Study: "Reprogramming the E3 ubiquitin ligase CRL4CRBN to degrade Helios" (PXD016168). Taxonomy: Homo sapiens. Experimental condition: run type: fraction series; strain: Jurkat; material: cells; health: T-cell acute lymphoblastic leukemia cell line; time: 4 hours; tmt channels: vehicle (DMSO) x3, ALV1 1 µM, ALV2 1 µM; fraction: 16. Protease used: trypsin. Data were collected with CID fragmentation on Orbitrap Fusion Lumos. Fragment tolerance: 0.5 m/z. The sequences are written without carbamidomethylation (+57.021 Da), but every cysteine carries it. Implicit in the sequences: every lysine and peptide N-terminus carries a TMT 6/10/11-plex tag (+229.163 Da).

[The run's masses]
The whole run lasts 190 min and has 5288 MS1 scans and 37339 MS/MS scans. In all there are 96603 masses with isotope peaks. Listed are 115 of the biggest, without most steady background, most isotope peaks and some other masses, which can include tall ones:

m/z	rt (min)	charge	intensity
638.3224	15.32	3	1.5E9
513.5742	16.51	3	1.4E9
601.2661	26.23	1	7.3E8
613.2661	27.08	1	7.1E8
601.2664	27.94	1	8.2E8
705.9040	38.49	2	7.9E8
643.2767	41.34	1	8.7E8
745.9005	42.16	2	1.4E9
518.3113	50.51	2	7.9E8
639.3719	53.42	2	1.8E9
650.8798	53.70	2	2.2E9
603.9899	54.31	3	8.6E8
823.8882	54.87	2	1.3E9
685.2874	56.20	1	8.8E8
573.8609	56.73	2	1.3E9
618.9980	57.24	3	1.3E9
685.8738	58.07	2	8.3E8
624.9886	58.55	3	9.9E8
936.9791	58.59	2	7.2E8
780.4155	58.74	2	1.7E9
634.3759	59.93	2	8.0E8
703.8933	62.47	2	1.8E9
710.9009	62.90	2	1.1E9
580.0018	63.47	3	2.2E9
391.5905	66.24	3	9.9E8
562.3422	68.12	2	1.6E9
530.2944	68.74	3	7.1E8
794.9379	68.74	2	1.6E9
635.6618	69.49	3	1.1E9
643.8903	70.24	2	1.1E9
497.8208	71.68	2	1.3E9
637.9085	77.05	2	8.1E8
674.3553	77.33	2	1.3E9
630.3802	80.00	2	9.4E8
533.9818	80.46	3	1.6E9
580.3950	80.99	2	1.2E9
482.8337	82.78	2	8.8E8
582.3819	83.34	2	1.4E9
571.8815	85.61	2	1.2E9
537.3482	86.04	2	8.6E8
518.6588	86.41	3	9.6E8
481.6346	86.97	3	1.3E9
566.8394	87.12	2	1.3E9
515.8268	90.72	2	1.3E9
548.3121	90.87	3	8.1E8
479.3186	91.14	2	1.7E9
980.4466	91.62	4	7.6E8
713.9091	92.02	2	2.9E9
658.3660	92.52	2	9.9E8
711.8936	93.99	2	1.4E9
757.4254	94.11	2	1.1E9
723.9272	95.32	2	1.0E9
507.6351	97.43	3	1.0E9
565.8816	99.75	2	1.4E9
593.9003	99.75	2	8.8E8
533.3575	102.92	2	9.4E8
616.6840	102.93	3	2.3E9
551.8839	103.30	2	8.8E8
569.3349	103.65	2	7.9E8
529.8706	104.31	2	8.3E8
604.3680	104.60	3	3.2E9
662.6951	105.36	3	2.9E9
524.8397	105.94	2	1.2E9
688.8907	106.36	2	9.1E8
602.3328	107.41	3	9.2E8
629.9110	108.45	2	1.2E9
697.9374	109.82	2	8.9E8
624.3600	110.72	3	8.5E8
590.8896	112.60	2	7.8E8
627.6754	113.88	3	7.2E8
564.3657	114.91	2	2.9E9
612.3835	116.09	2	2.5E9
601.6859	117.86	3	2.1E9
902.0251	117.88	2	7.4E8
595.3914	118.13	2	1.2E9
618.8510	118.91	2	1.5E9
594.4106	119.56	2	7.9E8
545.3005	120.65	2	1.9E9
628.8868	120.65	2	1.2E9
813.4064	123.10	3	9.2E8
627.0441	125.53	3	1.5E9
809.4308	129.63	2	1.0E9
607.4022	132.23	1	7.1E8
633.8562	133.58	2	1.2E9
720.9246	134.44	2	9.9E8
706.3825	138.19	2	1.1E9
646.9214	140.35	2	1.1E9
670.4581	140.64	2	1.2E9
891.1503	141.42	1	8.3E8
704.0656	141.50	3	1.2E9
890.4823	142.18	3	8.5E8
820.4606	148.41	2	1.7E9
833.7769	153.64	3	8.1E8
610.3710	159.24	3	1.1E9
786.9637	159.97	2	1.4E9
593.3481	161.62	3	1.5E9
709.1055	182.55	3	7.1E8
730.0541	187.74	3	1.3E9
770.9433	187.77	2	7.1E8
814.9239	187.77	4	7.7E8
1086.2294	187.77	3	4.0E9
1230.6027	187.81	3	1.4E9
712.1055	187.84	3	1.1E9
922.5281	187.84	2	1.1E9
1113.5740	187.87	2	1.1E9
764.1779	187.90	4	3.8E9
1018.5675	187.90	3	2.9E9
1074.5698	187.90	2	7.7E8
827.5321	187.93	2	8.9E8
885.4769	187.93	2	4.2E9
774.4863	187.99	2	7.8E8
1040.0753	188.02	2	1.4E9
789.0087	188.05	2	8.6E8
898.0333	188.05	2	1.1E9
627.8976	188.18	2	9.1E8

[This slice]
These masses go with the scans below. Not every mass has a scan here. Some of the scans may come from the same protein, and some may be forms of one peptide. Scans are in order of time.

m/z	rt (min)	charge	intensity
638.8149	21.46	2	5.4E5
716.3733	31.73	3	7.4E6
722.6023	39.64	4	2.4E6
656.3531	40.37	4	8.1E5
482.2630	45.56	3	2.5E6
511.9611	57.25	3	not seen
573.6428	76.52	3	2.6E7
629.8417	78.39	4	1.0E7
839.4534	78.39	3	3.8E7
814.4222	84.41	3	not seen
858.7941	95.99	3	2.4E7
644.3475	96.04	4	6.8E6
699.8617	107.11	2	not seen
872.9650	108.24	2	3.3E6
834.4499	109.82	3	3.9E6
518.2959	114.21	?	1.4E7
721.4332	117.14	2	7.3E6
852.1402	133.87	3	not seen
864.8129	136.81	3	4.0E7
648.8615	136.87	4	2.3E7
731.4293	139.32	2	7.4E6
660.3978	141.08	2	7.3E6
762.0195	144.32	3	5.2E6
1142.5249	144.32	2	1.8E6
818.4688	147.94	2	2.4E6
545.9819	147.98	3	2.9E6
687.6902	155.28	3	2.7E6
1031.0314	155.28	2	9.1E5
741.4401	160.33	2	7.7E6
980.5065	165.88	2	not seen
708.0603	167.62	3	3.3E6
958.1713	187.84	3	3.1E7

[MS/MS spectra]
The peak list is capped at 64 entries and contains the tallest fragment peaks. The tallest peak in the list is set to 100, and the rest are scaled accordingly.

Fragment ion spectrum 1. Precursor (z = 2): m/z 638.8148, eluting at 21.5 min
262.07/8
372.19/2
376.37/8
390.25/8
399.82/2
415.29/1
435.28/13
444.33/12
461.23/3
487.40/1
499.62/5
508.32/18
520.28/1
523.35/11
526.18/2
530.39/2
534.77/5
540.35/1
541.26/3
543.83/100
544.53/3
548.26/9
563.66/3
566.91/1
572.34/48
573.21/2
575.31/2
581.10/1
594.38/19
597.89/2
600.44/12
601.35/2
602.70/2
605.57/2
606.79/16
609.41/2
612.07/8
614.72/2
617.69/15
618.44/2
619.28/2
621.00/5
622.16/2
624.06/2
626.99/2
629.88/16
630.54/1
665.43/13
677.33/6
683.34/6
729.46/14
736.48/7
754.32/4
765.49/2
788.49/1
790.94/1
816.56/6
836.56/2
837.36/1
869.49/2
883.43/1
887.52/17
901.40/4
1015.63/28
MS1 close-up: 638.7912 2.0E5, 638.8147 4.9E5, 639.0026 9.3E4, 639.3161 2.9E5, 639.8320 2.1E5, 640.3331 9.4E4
Interpretation: AEAVESAQAGD
ID confidence: almost certain
Peaks accounted for: y3 262.07; y4 390.25; y5 461.23; y6 548.26; y7 677.33; b4 600.44; b5 729.46; b6 816.56; b7 887.52; b8 1015.63; a4 572.34; precursor-H2O^2 629.88; b4+i 601.35

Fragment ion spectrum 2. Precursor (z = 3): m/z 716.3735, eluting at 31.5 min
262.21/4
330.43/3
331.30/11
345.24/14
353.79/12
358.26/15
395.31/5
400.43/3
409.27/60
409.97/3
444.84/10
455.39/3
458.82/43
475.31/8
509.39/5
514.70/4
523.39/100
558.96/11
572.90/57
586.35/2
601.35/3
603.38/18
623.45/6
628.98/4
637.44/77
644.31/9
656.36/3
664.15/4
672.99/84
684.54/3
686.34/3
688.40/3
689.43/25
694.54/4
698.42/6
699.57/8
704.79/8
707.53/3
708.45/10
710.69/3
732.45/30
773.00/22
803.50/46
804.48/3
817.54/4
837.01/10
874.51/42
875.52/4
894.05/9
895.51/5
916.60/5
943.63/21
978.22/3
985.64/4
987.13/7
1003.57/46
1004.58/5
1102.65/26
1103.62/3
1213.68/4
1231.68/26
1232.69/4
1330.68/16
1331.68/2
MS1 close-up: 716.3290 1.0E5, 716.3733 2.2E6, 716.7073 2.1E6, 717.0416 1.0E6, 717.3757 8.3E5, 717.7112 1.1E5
Interpretation: QPPHQVEVEAAEQNVSR
ID confidence: almost certain
Peaks accounted for: y2 262.21; y4 475.31; y5 603.38; y6 732.45; y7 803.50; y8 874.51; y9 1003.57; y10 1102.65; y11 1231.68; y12 1330.68; y16^2 895.51; b1 358.26; b2 455.39; b4 689.43; b4^2 345.24; b5 817.54; b5^2 409.27; b6 916.60; b6^2 458.82; b7^2 523.39; b8^2 572.90; b9^2 637.44; b10^2 672.99; b11^2 708.45; b12^2 773.00; b13^2 837.01; b14^2 894.05; b15^2 943.63; b16^2 987.13; y5-NH3 586.35; y11-H2O 1213.68; b11-H2O^2 699.57; y7+i 804.48; y8+i 875.52; y9+i 1004.58; y10+i 1103.62; y11+i 1232.69; y12+i 1331.68

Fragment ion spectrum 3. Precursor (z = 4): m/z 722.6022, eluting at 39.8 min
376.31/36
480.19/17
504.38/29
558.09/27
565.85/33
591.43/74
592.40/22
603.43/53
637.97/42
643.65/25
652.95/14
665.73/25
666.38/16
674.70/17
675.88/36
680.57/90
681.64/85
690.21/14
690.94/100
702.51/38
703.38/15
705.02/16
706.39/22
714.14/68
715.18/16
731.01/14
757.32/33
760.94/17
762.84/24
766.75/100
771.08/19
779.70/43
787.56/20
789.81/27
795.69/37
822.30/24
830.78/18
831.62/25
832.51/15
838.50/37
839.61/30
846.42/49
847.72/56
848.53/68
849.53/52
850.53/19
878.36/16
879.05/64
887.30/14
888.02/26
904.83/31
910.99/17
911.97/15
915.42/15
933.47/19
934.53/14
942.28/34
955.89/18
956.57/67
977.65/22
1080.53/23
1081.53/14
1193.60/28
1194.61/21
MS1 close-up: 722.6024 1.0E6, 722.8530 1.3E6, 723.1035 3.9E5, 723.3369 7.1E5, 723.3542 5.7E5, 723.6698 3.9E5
Interpretation: GNSDQDSFLHENSLHQEESQK
ID confidence: almost certain
Peaks accounted for: y1 376.31; y2 504.38; y3 591.43; y5 849.53; y6 977.65; y11^2 779.70; y12^3 565.85; y13^2 904.83; b6 846.42; b7 933.47; b8 1080.53; b9 1193.60; b10^2 665.73; b12^2 787.56; b13^2 830.78; b15^2 955.89; b15^3 637.97; b16^3 680.57; b18^3 766.75; b19^3 795.69; b7-H2O 915.42; b4 or y13^3 603.43; y3+i 592.40; y5+i 850.53; b7+i 934.53; b8+i 1081.53; b9+i 1194.61

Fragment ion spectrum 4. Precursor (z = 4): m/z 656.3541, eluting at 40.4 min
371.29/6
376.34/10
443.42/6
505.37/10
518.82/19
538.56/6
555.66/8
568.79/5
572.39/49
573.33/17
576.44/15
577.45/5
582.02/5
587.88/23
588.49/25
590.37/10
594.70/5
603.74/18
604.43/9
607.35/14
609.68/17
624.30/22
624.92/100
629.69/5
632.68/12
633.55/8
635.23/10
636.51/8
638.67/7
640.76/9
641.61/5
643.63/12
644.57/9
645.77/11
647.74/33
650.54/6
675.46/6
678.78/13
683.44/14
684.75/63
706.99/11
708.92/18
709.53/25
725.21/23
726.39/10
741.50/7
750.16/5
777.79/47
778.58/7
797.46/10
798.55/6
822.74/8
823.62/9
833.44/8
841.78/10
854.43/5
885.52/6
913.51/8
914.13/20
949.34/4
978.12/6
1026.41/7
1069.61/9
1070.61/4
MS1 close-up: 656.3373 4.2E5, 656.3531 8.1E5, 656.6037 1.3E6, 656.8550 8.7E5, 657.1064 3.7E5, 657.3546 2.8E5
Interpretation: AAAEPGAGSQHLEVRDEVAEK
ID confidence: almost certain
Peaks accounted for: y1 376.34; y2 505.37; y3 576.44; y4 675.46; y7^2 538.56; y8^2 587.88; y10^2 708.92; y11^2 777.79; y11^3 518.82; y12^2 841.78; y14^3 609.68; y15^2 949.34; y17^2 1026.41; y17^3 684.75; b3 443.42; b4 572.39; b7 797.46; b8 854.43; b10 1069.61; b13^2 725.21; b16^3 607.35; b19^3 706.99; y14^2 or a9 913.51; b4+i 573.33; y3+i 577.45; b7+i 798.55; b10+i 1070.61

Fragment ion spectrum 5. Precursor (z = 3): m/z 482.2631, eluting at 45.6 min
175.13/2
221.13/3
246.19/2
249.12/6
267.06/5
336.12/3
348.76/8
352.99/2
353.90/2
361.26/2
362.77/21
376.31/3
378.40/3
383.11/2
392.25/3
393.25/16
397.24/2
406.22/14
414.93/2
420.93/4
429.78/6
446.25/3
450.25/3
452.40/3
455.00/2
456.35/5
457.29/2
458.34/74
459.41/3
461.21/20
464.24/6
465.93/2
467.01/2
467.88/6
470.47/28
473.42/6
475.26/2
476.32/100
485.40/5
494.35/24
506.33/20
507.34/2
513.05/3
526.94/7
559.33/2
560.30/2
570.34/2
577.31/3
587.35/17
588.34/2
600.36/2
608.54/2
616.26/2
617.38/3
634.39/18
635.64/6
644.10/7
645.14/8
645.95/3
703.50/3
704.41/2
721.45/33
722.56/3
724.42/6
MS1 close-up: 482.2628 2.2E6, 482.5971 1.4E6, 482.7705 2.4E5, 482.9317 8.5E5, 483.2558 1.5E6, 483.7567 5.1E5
Interpretation: LDEHSQIFAR
ID confidence: almost certain
Peaks accounted for: y1 175.13; y2 246.19; y3 393.25; y4 506.33; y5 634.39; y6 721.45; y7^2 429.78; y8^2 494.35; b2 458.34; b3 587.35; b4 724.42; b4^2 362.77; b5^2 406.22; b6^2 470.47; b7^2 526.94; b8^2 600.36; b6-H2O^2 461.21; precursor-H2O^3 476.32; b2+i 459.41; y4+i 507.34; b3+i 588.34; y6+i 722.56

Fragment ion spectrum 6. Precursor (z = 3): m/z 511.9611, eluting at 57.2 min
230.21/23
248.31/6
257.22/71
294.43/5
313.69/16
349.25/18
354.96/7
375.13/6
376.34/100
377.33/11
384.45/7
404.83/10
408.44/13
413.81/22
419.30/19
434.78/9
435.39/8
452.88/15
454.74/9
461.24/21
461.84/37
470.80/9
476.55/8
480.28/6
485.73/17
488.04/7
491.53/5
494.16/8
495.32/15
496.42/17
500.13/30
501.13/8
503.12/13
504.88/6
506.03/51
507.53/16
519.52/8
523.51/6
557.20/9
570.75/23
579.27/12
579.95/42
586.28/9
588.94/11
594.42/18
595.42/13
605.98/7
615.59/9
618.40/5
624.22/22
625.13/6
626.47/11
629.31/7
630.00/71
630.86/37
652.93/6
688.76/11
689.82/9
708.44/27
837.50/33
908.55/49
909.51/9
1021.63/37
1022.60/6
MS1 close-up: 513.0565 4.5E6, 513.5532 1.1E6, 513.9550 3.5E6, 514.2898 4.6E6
Interpretation: YSVEEAIHK
ID confidence: almost certain
Peaks accounted for: y1 376.34; y2^2 257.22; y3 626.47; y4^2 349.25; y5^2 413.81; b2 480.28; b4 708.44; b4^2 354.96; b5 837.50; b5^2 419.30; b6 908.55; b6^2 454.74; b7 1021.63; b8^2 579.95; y2-NH3 496.42; y5-H2O^2 404.83; precursor-H2O^3 506.03; y1+i 377.33; b6+i 909.51; b7+i 1022.60

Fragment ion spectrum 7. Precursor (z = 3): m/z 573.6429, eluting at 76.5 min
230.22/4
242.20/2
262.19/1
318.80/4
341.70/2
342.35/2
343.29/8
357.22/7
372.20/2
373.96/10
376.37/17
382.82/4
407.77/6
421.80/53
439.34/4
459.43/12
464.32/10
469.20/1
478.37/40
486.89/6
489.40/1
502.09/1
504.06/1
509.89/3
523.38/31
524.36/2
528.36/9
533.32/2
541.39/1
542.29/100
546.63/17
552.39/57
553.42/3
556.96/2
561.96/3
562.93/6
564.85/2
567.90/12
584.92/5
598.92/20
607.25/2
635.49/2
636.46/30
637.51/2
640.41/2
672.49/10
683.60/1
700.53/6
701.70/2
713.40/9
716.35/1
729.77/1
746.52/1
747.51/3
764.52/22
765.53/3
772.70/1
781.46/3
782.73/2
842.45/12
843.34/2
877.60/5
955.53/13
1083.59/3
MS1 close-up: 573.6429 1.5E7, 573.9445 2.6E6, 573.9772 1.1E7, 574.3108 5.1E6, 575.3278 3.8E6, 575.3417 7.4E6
Interpretation: WCHEIQIM[+15.9949]K
ID confidence: almost certain
Peaks accounted for: y1 376.37; y2 523.38; y3 636.46; y3^2 318.80; y4 764.52; y4^2 382.82; y5 877.60; y5^2 439.34; b3 713.40; b3^2 357.22; b4 842.45; b4^2 421.80; b5 955.53; b5^2 478.37; b6 1083.59; b6^2 542.29; b7^2 598.92; b8^2 672.49; y4-NH3 747.51; y4-H2O^2 373.96; b6-H2O^2 533.32; precursor-H2O^3 567.90; y2+i 524.36; y3+i 637.51; y4+i 765.53; b4+i 843.34

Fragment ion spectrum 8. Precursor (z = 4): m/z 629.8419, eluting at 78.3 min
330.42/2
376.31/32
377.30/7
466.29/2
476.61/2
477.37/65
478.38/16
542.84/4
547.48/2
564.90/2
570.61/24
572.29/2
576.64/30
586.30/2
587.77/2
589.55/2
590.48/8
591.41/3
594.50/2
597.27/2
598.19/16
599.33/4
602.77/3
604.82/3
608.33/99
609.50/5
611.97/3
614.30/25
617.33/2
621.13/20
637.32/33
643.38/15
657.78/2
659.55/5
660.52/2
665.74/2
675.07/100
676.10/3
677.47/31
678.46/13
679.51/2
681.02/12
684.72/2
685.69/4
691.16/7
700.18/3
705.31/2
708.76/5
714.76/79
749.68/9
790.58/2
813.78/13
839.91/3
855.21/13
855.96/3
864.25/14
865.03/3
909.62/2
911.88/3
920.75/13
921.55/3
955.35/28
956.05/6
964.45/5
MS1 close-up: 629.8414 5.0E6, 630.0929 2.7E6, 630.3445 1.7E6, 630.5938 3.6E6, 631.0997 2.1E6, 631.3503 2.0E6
Interpretation: DQVAIHEAM[+15.9949]EQQTISITK
ID confidence: almost certain
Peaks accounted for: y1 376.31; y2 477.37; y3 590.48; y4 677.47; b4 643.38; b9^2 621.13; b11^2 749.68; b12^2 813.78; b13^2 864.25; b14^2 920.75; y4-H2O 659.55; b13-H2O^2 855.21; y1+i 377.30; y2+i 478.38; y3+i 591.41; y4-H2O+i 660.52; y4+i 678.46

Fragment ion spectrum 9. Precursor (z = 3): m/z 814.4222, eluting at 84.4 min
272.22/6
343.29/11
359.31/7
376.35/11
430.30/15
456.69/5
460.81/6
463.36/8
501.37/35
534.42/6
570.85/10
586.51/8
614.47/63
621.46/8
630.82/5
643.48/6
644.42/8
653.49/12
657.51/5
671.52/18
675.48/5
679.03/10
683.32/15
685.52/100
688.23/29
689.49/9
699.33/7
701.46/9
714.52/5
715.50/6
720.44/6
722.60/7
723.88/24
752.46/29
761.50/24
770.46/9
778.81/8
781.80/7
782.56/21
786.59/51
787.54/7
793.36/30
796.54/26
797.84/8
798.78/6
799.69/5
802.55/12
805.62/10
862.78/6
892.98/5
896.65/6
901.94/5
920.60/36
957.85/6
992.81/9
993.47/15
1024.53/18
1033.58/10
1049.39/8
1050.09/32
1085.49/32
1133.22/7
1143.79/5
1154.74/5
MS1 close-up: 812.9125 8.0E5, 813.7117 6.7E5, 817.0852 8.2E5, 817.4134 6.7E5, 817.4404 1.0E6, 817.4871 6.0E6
Interpretation: FANHVNVEFSM[+15.9949]PTTSASK
ID confidence: almost certain
Peaks accounted for: y1 376.35; y2 463.36; y4 621.46; y5 722.60; y7 920.60; y7^2 460.81; y9 1154.74; b4 699.33; b8^2 570.85; b9^2 644.42; b10^2 688.23; b11^2 761.50; y1-NH3 359.31; b2-H2O 430.30; b7-H2O 993.47; b10-H2O^2 679.03; b11-H2O^2 752.46; a5 770.46

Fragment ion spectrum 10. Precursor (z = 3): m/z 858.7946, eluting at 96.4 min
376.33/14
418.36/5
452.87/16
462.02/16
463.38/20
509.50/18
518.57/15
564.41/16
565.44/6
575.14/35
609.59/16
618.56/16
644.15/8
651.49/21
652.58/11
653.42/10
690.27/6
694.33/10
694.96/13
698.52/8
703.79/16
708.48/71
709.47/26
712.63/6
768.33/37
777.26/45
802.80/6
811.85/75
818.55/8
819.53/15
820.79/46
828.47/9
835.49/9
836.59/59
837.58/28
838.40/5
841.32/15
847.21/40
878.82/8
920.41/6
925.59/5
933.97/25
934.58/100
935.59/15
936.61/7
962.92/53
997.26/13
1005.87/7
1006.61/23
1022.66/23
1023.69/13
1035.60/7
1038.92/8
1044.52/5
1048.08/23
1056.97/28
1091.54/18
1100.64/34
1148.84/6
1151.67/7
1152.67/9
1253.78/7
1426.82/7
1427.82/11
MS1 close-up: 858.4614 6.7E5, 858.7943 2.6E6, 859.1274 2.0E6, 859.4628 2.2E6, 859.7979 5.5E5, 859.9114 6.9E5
Interpretation: EEPLHSIISSTESVQGSTSK
ID confidence: almost certain
Peaks accounted for: y1 376.33; y2 463.38; y3 564.41; y4 651.49; y5 708.48; y6 836.59; y7 935.59; y8 1022.66; y9 1151.67; y12 1426.82; b4 698.52; b5 835.49; b5^2 418.36; b6^2 462.02; b7 1035.60; b7^2 518.57; b8 1148.84; b8^2 575.14; b11^2 712.63; b12^2 777.26; b13^2 820.79; b15^2 933.97; b16^2 962.92; b18^2 1056.97; y6-NH3 819.53; b17-H2O^2 997.26; b9^2 or y10-NH3^2 618.56; y3+i 565.44; y4+i 652.58; y5+i 709.47; y6+i 837.58; y7+i 936.61; y8+i 1023.69

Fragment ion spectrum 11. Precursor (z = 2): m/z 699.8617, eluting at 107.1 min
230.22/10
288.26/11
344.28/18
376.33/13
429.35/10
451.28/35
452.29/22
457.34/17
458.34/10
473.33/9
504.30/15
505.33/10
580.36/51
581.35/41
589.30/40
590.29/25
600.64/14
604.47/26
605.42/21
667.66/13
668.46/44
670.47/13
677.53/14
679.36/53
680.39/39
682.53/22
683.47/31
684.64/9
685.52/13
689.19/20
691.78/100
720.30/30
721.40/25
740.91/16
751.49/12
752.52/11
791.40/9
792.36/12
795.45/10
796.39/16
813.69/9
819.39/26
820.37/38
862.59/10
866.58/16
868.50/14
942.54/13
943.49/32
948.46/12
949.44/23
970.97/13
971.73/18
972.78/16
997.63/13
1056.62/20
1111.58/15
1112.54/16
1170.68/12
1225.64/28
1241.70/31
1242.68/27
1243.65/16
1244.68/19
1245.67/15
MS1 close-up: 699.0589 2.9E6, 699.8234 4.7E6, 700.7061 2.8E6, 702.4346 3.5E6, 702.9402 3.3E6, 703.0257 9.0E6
Interpretation: NLFFNMNNR
ID confidence: highly likely
Peaks accounted for: y6 795.45; y7 942.54; b1 344.28; b2 457.34; b3 604.47; b4 751.49; a2 429.35; precursor-NH3^2 691.78

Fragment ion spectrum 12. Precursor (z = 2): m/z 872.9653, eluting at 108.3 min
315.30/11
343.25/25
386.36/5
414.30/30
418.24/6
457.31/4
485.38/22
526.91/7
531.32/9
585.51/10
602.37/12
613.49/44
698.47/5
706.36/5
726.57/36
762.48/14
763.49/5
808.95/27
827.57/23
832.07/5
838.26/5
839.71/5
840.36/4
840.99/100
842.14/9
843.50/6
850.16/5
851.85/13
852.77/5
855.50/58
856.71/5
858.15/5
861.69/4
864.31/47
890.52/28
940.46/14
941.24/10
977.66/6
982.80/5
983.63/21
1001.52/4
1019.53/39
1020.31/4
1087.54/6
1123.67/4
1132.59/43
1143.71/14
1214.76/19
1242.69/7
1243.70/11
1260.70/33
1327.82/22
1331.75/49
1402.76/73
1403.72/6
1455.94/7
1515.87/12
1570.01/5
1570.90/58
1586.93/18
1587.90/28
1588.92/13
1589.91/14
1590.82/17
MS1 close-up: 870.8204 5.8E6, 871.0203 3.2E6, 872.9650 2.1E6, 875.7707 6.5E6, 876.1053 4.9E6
Interpretation: LAAQLEQCALQDR
ID confidence: almost certain
Peaks accounted for: y3 418.24; y4 531.32; y5 602.37; y6 762.48; y7 890.52; y8 1019.53; y9 1132.59; y10 1260.70; y11 1331.75; y12 1402.76; b1 343.25; b2 414.30; b3 485.38; b4 613.49; b5 726.57; b6 855.50; b7 983.63; b8 1143.71; b9 1214.76; b10 1327.82; b11 1455.94; b12 1570.90; y8-H2O 1001.52; y10-H2O 1242.69; y10-NH3 1243.70; a1 315.30; a2 386.36; a3 457.31; a4 585.51; a5 698.47; a6 827.57; precursor-H2O^2 864.31; y6+i 763.49; y12+i 1403.72

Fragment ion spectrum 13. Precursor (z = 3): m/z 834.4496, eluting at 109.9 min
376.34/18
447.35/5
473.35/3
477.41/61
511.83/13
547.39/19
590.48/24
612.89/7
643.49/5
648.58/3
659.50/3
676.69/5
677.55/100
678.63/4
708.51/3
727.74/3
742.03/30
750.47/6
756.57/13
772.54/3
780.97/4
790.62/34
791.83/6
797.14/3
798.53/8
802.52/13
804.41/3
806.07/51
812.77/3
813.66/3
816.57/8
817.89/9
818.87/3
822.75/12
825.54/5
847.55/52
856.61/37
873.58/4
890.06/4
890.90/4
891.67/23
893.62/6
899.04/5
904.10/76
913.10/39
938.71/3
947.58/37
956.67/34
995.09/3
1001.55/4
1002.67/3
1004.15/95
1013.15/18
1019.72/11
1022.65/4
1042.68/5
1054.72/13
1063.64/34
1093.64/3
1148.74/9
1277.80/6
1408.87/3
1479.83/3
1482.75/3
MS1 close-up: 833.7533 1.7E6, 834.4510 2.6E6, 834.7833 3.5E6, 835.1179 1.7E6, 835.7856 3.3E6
Relative to scan 8, this peptide measures about 15.01 Da lighter. Shared peaks include scan 8's b4, y1, y2, y3 and y4. Moved by the same mass, divided by the ion's charge: that scan's b11^2 to 742.03, b12^2 to 806.07, b13^2 to 856.61, b14^2 to 913.10.
Interpretation: DQVAIHEAMEQ[+0.9840]QTISITK
ID confidence: almost certain
Peaks accounted for: y1 376.34; y2 477.41; y3 590.48; y4 677.55; y5 790.62; y6 891.67; y7 1019.72; y8 1148.74; y9 1277.80; y10 1408.87; y11 1479.83; b2 473.35; b4 643.49; b5 756.57; b6 893.62; b6^2 447.35; b7 1022.65; b7^2 511.83; b8 1093.64; b8^2 547.39; b9^2 612.89; b11 1482.75; b11^2 742.03; b12^2 806.07; b13^2 856.61; b14^2 913.10; b15^2 956.67; b16^2 1013.15; b17^2 1063.64; y4-H2O 659.50; y5-H2O 772.54; b13-H2O^2 847.55; b14-H2O^2 904.10; b15-H2O^2 947.58; b16-H2O^2 1004.15; b17-H2O^2 1054.72; y4+i 678.63

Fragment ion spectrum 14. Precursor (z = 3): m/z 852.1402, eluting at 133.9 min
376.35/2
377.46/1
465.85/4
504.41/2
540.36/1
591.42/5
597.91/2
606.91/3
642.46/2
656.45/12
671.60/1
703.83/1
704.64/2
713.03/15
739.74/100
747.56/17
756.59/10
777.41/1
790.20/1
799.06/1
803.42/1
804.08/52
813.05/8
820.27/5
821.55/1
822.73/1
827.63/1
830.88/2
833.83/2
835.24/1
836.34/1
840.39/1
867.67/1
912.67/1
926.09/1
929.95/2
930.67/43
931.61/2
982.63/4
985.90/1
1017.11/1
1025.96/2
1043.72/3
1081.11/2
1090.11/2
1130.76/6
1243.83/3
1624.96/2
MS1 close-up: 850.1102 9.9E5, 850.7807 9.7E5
Interpretation: QMHQINSSGVLSLPELSQK
ID confidence: almost certain
Peaks accounted for: y1 376.35; y2 504.41; y3 591.42; y6 930.67; y6^2 465.85; y7 1043.72; y8 1130.76; y9 1243.83; b9^2 606.91; b10^2 656.45; b11^2 713.03; b12^2 756.59; b13 1624.96; b13^2 813.05; b16^2 982.63; b17^2 1025.96; b9-H2O^2 597.91; b12-H2O^2 747.56; b13-H2O^2 804.08; y6+i 931.61

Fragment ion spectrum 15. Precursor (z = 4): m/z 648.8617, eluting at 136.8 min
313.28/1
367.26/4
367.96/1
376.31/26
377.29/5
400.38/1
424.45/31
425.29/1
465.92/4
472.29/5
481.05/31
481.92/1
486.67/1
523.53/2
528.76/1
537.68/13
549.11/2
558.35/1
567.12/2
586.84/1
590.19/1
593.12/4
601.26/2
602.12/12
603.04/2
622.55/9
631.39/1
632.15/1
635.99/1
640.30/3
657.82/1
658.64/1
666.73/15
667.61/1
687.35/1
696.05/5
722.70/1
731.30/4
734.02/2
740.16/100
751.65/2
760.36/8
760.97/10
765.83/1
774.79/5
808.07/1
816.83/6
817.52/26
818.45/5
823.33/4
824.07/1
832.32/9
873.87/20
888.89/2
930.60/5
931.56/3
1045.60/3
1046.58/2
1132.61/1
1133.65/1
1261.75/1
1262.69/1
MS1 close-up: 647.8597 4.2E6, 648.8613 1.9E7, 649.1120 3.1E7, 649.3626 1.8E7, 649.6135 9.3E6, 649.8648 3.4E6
Interpretation: EIESEIDSEEELINKK
ID confidence: almost certain
Peaks accounted for: y1 376.31; y2^2 367.26; y3^2 424.45; y4^2 481.05; y5^2 537.68; y6^2 602.12; y7^2 666.73; y8^2 731.30; y9^2 774.79; y10^2 832.32; b2 472.29; b5 817.52; b6^2 465.92; b7 1045.60; b8^2 567.12; b10^2 696.05; b11^2 760.36; b12^2 816.83; b13^2 873.87; b9-H2O^2 622.55; y1+i 377.29; b5+i 818.45; b7+i 1046.58

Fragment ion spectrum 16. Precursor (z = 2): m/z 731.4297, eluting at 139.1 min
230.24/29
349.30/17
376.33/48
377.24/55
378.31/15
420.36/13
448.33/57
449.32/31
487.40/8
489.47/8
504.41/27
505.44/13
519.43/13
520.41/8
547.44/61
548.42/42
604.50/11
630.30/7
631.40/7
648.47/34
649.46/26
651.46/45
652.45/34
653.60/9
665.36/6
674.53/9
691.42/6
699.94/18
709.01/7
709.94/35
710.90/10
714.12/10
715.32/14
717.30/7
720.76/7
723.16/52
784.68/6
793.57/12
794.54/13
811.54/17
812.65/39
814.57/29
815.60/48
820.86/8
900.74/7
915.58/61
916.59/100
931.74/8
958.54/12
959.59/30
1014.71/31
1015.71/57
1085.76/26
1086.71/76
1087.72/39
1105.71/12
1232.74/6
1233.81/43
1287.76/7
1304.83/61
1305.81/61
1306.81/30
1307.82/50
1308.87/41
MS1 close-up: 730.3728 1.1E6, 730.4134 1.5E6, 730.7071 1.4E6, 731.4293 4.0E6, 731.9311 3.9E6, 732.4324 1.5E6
Interpretation: FAVTYFQK
ID confidence: almost certain
Peaks accounted for: y1 376.33; y2 504.41; y3 651.46; y4 814.57; y5 915.58; y6 1014.71; y7 1085.76; b1 377.24; b2 448.33; b3 547.44; b4 648.47; b5 811.54; b6 958.54; b7 1086.71; y2-NH3 487.40; b4-H2O 630.30; b5-H2O 793.57; a1 349.30; a2 420.36; a3 519.43; b1+i 378.31; b7+i 1087.72

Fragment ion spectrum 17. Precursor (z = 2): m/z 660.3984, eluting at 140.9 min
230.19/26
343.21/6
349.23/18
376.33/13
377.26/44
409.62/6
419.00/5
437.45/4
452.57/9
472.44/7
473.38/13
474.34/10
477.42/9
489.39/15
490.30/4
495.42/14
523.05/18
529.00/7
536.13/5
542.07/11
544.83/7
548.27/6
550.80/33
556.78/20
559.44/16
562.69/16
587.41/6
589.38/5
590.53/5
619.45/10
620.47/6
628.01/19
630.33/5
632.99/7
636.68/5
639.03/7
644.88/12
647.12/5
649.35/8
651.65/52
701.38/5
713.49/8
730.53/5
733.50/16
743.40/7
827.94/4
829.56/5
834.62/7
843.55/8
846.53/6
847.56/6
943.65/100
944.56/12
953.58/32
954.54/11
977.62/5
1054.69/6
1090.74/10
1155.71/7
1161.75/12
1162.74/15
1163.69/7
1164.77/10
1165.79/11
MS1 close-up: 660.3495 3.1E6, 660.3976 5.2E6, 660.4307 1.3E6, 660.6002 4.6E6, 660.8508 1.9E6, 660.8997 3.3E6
Interpretation: FPINGWK
ID confidence: almost certain
Peaks accounted for: y1 376.33; y3 619.45; y4 733.50; y5 846.53; y6 943.65; y6^2 472.44; b1 377.26; b2 474.34; b3 587.41; b4 701.38; y5-NH3 829.56; a1 349.23; a3 559.44; a5 730.53; precursor-H2O^2 651.65

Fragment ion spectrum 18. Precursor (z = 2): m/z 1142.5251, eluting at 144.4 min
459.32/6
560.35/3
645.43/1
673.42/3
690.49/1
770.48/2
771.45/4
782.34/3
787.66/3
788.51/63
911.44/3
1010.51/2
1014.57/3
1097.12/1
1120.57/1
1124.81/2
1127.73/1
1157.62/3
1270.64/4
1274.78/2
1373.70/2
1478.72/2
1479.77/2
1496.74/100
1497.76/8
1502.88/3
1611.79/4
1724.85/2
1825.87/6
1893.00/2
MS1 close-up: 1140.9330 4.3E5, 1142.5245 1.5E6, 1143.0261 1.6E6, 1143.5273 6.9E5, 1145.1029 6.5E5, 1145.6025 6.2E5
Interpretation: NDTLDPELFVECTECGR
ID confidence: almost certain
Peaks accounted for: y6 782.34; y7 911.44; y8 1010.51; y9 1157.62; y10 1270.64; y12 1496.74; y13 1611.79; y14 1724.85; y15 1825.87; b2 459.32; b3 560.35; b4 673.42; b5 788.51; b7 1014.57; b8 1127.73; b9 1274.78; b10 1373.70; b11 1502.88; b14 1893.00; y12-H2O 1478.72; b5-H2O 770.48; b5-NH3 771.45; a4 645.43; y12+i 1497.76

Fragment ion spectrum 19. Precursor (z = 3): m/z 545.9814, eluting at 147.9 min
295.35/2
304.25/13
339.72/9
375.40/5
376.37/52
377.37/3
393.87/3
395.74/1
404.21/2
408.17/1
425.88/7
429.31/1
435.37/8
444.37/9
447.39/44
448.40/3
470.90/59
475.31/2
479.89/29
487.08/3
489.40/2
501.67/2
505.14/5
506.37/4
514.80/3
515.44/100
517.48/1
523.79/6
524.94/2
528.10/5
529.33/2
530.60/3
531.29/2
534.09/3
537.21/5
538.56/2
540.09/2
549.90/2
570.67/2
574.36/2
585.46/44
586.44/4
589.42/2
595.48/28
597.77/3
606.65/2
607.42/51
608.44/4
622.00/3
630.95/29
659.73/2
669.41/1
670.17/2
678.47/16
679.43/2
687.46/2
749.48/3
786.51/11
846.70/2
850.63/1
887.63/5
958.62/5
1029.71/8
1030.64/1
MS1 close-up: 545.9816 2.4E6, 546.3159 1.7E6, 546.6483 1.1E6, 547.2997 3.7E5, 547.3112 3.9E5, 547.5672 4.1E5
Interpretation: WASLVTAACAK
ID confidence: almost certain
Peaks accounted for: y1 376.37; y2 447.39; y3 607.42; y3^2 304.25; y4 678.47; y4^2 339.72; y5 749.48; y5^2 375.40; y6^2 425.88; y7^2 475.31; b4 687.46; b5 786.51; b5^2 393.87; b6 887.63; b6^2 444.37; b7 958.62; b7^2 479.89; b8 1029.71; b8^2 515.44; b9^2 595.48; b10^2 630.95; y3-H2O 589.42; b6-H2O^2 435.37; b7-H2O^2 470.90; b10-H2O^2 622.00; y1+i 377.37; y2+i 448.40; y3+i 608.44; y4+i 679.43; b8+i 1030.64

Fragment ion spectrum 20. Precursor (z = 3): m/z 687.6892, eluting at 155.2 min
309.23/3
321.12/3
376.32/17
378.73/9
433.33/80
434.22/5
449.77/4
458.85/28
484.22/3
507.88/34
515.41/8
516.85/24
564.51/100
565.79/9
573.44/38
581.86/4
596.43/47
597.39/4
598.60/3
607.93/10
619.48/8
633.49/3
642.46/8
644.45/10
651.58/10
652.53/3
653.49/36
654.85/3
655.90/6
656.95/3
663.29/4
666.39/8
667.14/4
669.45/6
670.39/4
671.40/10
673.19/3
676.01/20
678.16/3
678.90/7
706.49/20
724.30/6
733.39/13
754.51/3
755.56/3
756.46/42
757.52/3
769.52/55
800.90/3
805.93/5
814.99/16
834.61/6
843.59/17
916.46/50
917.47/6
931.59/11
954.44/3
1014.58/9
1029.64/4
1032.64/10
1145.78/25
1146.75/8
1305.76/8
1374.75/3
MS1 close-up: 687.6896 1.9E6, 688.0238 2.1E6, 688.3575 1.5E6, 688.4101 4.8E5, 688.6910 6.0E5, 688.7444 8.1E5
Interpretation: LEFSPQTLCCYGK
ID confidence: almost certain
Peaks accounted for: y1 376.32; y2 433.33; y3 596.43; y4 756.46; y4^2 378.73; y5 916.46; y5^2 458.85; y6 1029.64; y6^2 515.41; y7^2 565.79; b3 619.48; b4 706.49; b6 931.59; b7 1032.64; b7^2 516.85; b8 1145.78; b8^2 573.44; b9 1305.76; b9^2 653.49; b10^2 733.39; b11^2 814.99; b12^2 843.59; y9-H2O^2 669.45; b7-H2O 1014.58; b7-H2O^2 507.88; b8-H2O^2 564.51; b9-H2O^2 644.45; b11-H2O^2 805.93; b12-H2O^2 834.61; y2+i 434.22; y3+i 597.39; y4+i 757.52; y5+i 917.47; b8+i 1146.75

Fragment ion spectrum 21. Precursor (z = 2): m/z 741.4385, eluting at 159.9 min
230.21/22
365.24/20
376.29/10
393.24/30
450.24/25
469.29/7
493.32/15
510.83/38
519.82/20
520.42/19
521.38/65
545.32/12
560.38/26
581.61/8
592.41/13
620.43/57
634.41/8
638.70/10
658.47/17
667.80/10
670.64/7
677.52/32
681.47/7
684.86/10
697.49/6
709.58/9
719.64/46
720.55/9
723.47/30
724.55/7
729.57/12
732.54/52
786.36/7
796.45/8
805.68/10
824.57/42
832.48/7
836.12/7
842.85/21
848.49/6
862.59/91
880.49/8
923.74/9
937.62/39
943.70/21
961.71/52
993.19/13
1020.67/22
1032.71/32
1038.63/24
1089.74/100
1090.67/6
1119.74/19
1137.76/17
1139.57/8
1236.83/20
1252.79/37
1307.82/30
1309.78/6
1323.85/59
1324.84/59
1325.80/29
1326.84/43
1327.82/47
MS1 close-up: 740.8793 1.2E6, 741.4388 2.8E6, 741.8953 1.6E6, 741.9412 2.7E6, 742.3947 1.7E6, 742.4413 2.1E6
Interpretation: YGAVGFITVVAR
ID confidence: almost certain
Peaks accounted for: y6 658.47; y7 805.68; y8 862.59; y9 961.71; y10 1032.71; y11 1089.74; b1 393.24; b2 450.24; b3 521.38; b4 620.43; b5 677.52; b6 824.57; b7 937.62; b8 1038.63; b9 1137.76; b10 1236.83; b11 1307.82; y9-H2O 943.70; b8-H2O 1020.67; b9-H2O 1119.74; a1 365.24; a3 493.32; a4 592.41; a6 796.45; y5 or y11^2 545.32; precursor-H2O^2 732.54; y11+i 1090.67

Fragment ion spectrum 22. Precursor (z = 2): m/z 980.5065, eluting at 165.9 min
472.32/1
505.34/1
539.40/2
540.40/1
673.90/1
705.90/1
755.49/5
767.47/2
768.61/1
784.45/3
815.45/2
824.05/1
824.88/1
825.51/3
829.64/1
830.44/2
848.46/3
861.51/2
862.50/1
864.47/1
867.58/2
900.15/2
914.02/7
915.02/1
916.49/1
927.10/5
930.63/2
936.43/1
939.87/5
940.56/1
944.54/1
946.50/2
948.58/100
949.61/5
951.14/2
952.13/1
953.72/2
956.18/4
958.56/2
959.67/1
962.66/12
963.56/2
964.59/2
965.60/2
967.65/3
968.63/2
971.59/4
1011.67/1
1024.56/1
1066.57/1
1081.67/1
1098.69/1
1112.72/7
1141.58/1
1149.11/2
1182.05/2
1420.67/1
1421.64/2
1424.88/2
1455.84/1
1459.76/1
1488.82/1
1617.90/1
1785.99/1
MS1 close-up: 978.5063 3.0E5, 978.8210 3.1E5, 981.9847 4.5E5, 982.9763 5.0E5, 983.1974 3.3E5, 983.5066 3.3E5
Interpretation: IENM[+15.9949]DTFSNLLYVR
ID confidence: highly likely
Peaks accounted for: y9 1112.72; b5 848.46; b5-H2O 830.44; precursor-H2O^2 971.59

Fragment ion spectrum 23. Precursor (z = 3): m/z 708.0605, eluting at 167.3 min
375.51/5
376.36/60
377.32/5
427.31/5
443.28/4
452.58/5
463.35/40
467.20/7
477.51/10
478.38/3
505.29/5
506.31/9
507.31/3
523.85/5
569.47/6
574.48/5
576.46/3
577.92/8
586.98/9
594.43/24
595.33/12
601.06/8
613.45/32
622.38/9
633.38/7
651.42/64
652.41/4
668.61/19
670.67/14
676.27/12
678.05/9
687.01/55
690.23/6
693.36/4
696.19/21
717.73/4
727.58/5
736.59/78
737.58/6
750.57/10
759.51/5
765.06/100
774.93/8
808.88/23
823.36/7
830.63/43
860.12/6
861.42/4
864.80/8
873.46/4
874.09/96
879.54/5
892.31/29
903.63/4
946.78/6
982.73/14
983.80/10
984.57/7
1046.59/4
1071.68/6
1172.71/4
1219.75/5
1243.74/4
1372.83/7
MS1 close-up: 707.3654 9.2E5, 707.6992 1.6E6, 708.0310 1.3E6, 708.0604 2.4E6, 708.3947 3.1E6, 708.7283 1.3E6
Interpretation: LLLVGGCETAEVGMSK
ID confidence: almost certain
Peaks accounted for: y1 376.36; y2 463.35; y3 594.43; y4 651.42; y5 750.57; y6 879.54; y10^2 670.67; b3 569.47; b4 668.61; b8 1071.68; b9 1172.71; b9^2 586.98; b10 1243.74; b10^2 622.38; b11 1372.83; b11^2 687.01; b12^2 736.59; b13^2 765.06; b14^2 830.63; b15^2 874.09; y3-H2O 576.46; y4-H2O 633.38; b9-H2O^2 577.92; b10-H2O^2 613.45; b11-H2O^2 678.05; y1+i 377.32; y3+i 595.33; y4+i 652.41

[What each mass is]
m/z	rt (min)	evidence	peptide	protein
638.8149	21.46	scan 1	AEAVESAQAGD	MCM6
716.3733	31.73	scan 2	QPPHQVEVEAAEQNVSR	MYO7B
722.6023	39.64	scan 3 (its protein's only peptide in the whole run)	GNSDQDSFLHENSLHQEESQK	OXR1 (or a close relative) (rests on one peptide)
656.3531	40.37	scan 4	AAAEPGAGSQHLEVRDEVAEK	MCM6
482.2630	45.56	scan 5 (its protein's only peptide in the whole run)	LDEHSQIFAR	TICAM1 (rests on one peptide)
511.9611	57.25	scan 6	YSVEEAIHK	SNX10
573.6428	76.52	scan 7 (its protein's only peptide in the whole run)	WCHEIQIM[+15.9949]K	CHUK (rests on one peptide)
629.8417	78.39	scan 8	DQVAIHEAM[+15.9949]EQQTISITK	MCM6
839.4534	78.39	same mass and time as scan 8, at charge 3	DQVAIHEAM[+15.9949]EQQTISITK	MCM6
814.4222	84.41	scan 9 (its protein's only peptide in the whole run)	FANHVNVEFSM[+15.9949]PTTSASK	STON2 (rests on one peptide)
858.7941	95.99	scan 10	EEPLHSIISSTESVQGSTSK	TRAP1
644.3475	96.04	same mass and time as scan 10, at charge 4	EEPLHSIISSTESVQGSTSK	TRAP1
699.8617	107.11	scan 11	NLFFNMNNR	SNX10
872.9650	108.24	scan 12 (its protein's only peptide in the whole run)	LAAQLEQCALQDR	PSRC1 (rests on one peptide)
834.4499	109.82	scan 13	DQVAIHEAMEQ[+0.9840]QTISITK	MCM6
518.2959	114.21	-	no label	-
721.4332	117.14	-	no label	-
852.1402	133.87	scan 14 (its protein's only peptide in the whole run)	QMHQINSSGVLSLPELSQK	CENPQ (rests on one peptide)
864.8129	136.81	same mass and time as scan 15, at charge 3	EIESEIDSEEELINKK	MCM6
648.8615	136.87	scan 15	EIESEIDSEEELINKK	MCM6
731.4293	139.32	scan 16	FAVTYFQK	MYO7B
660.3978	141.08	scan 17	FPINGWK	MTMR1
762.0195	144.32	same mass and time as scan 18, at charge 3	NDTLDPELFVECTECGR	EP300
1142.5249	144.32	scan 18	NDTLDPELFVECTECGR	EP300
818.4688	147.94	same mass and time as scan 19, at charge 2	WASLVTAACAK	MYO7B
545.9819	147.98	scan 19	WASLVTAACAK	MYO7B
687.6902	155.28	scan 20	LEFSPQTLCCYGK	EP300
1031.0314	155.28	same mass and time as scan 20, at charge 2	LEFSPQTLCCYGK	EP300
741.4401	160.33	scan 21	YGAVGFITVVAR	PIK3R4
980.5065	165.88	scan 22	IENM[+15.9949]DTFSNLLYVR	CDC23
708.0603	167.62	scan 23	LLLVGGCETAEVGMSK	NBAS
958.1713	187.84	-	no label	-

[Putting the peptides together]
- Scans 1, 4, 8, 13 and 15: 4 peptides of DNA replication licensing factor MCM6 (MCM6, Q14566). These scans cover residues 5-25, 230-240, 469-486 and 755-770 of its 821 residues.
- Scans 2, 16 and 19: 3 peptides of Unconventional myosin-VIIb (MYO7B, Q6PIF6). These scans cover residues 976-983, 1369-1379 and 1782-1798 of its 2116 residues.
- Scans 6 and 11: 2 peptides of Sorting nexin-10 (SNX10, Q9Y5X0). These scans cover residues 80-88 and 140-148 of its 201 residues.
- Scans 18 and 20: 2 peptides of Histone acetyltransferase p300 (EP300, Q09472). These scans cover residues 1168-1180 and 1236-1252 of its 2414 residues.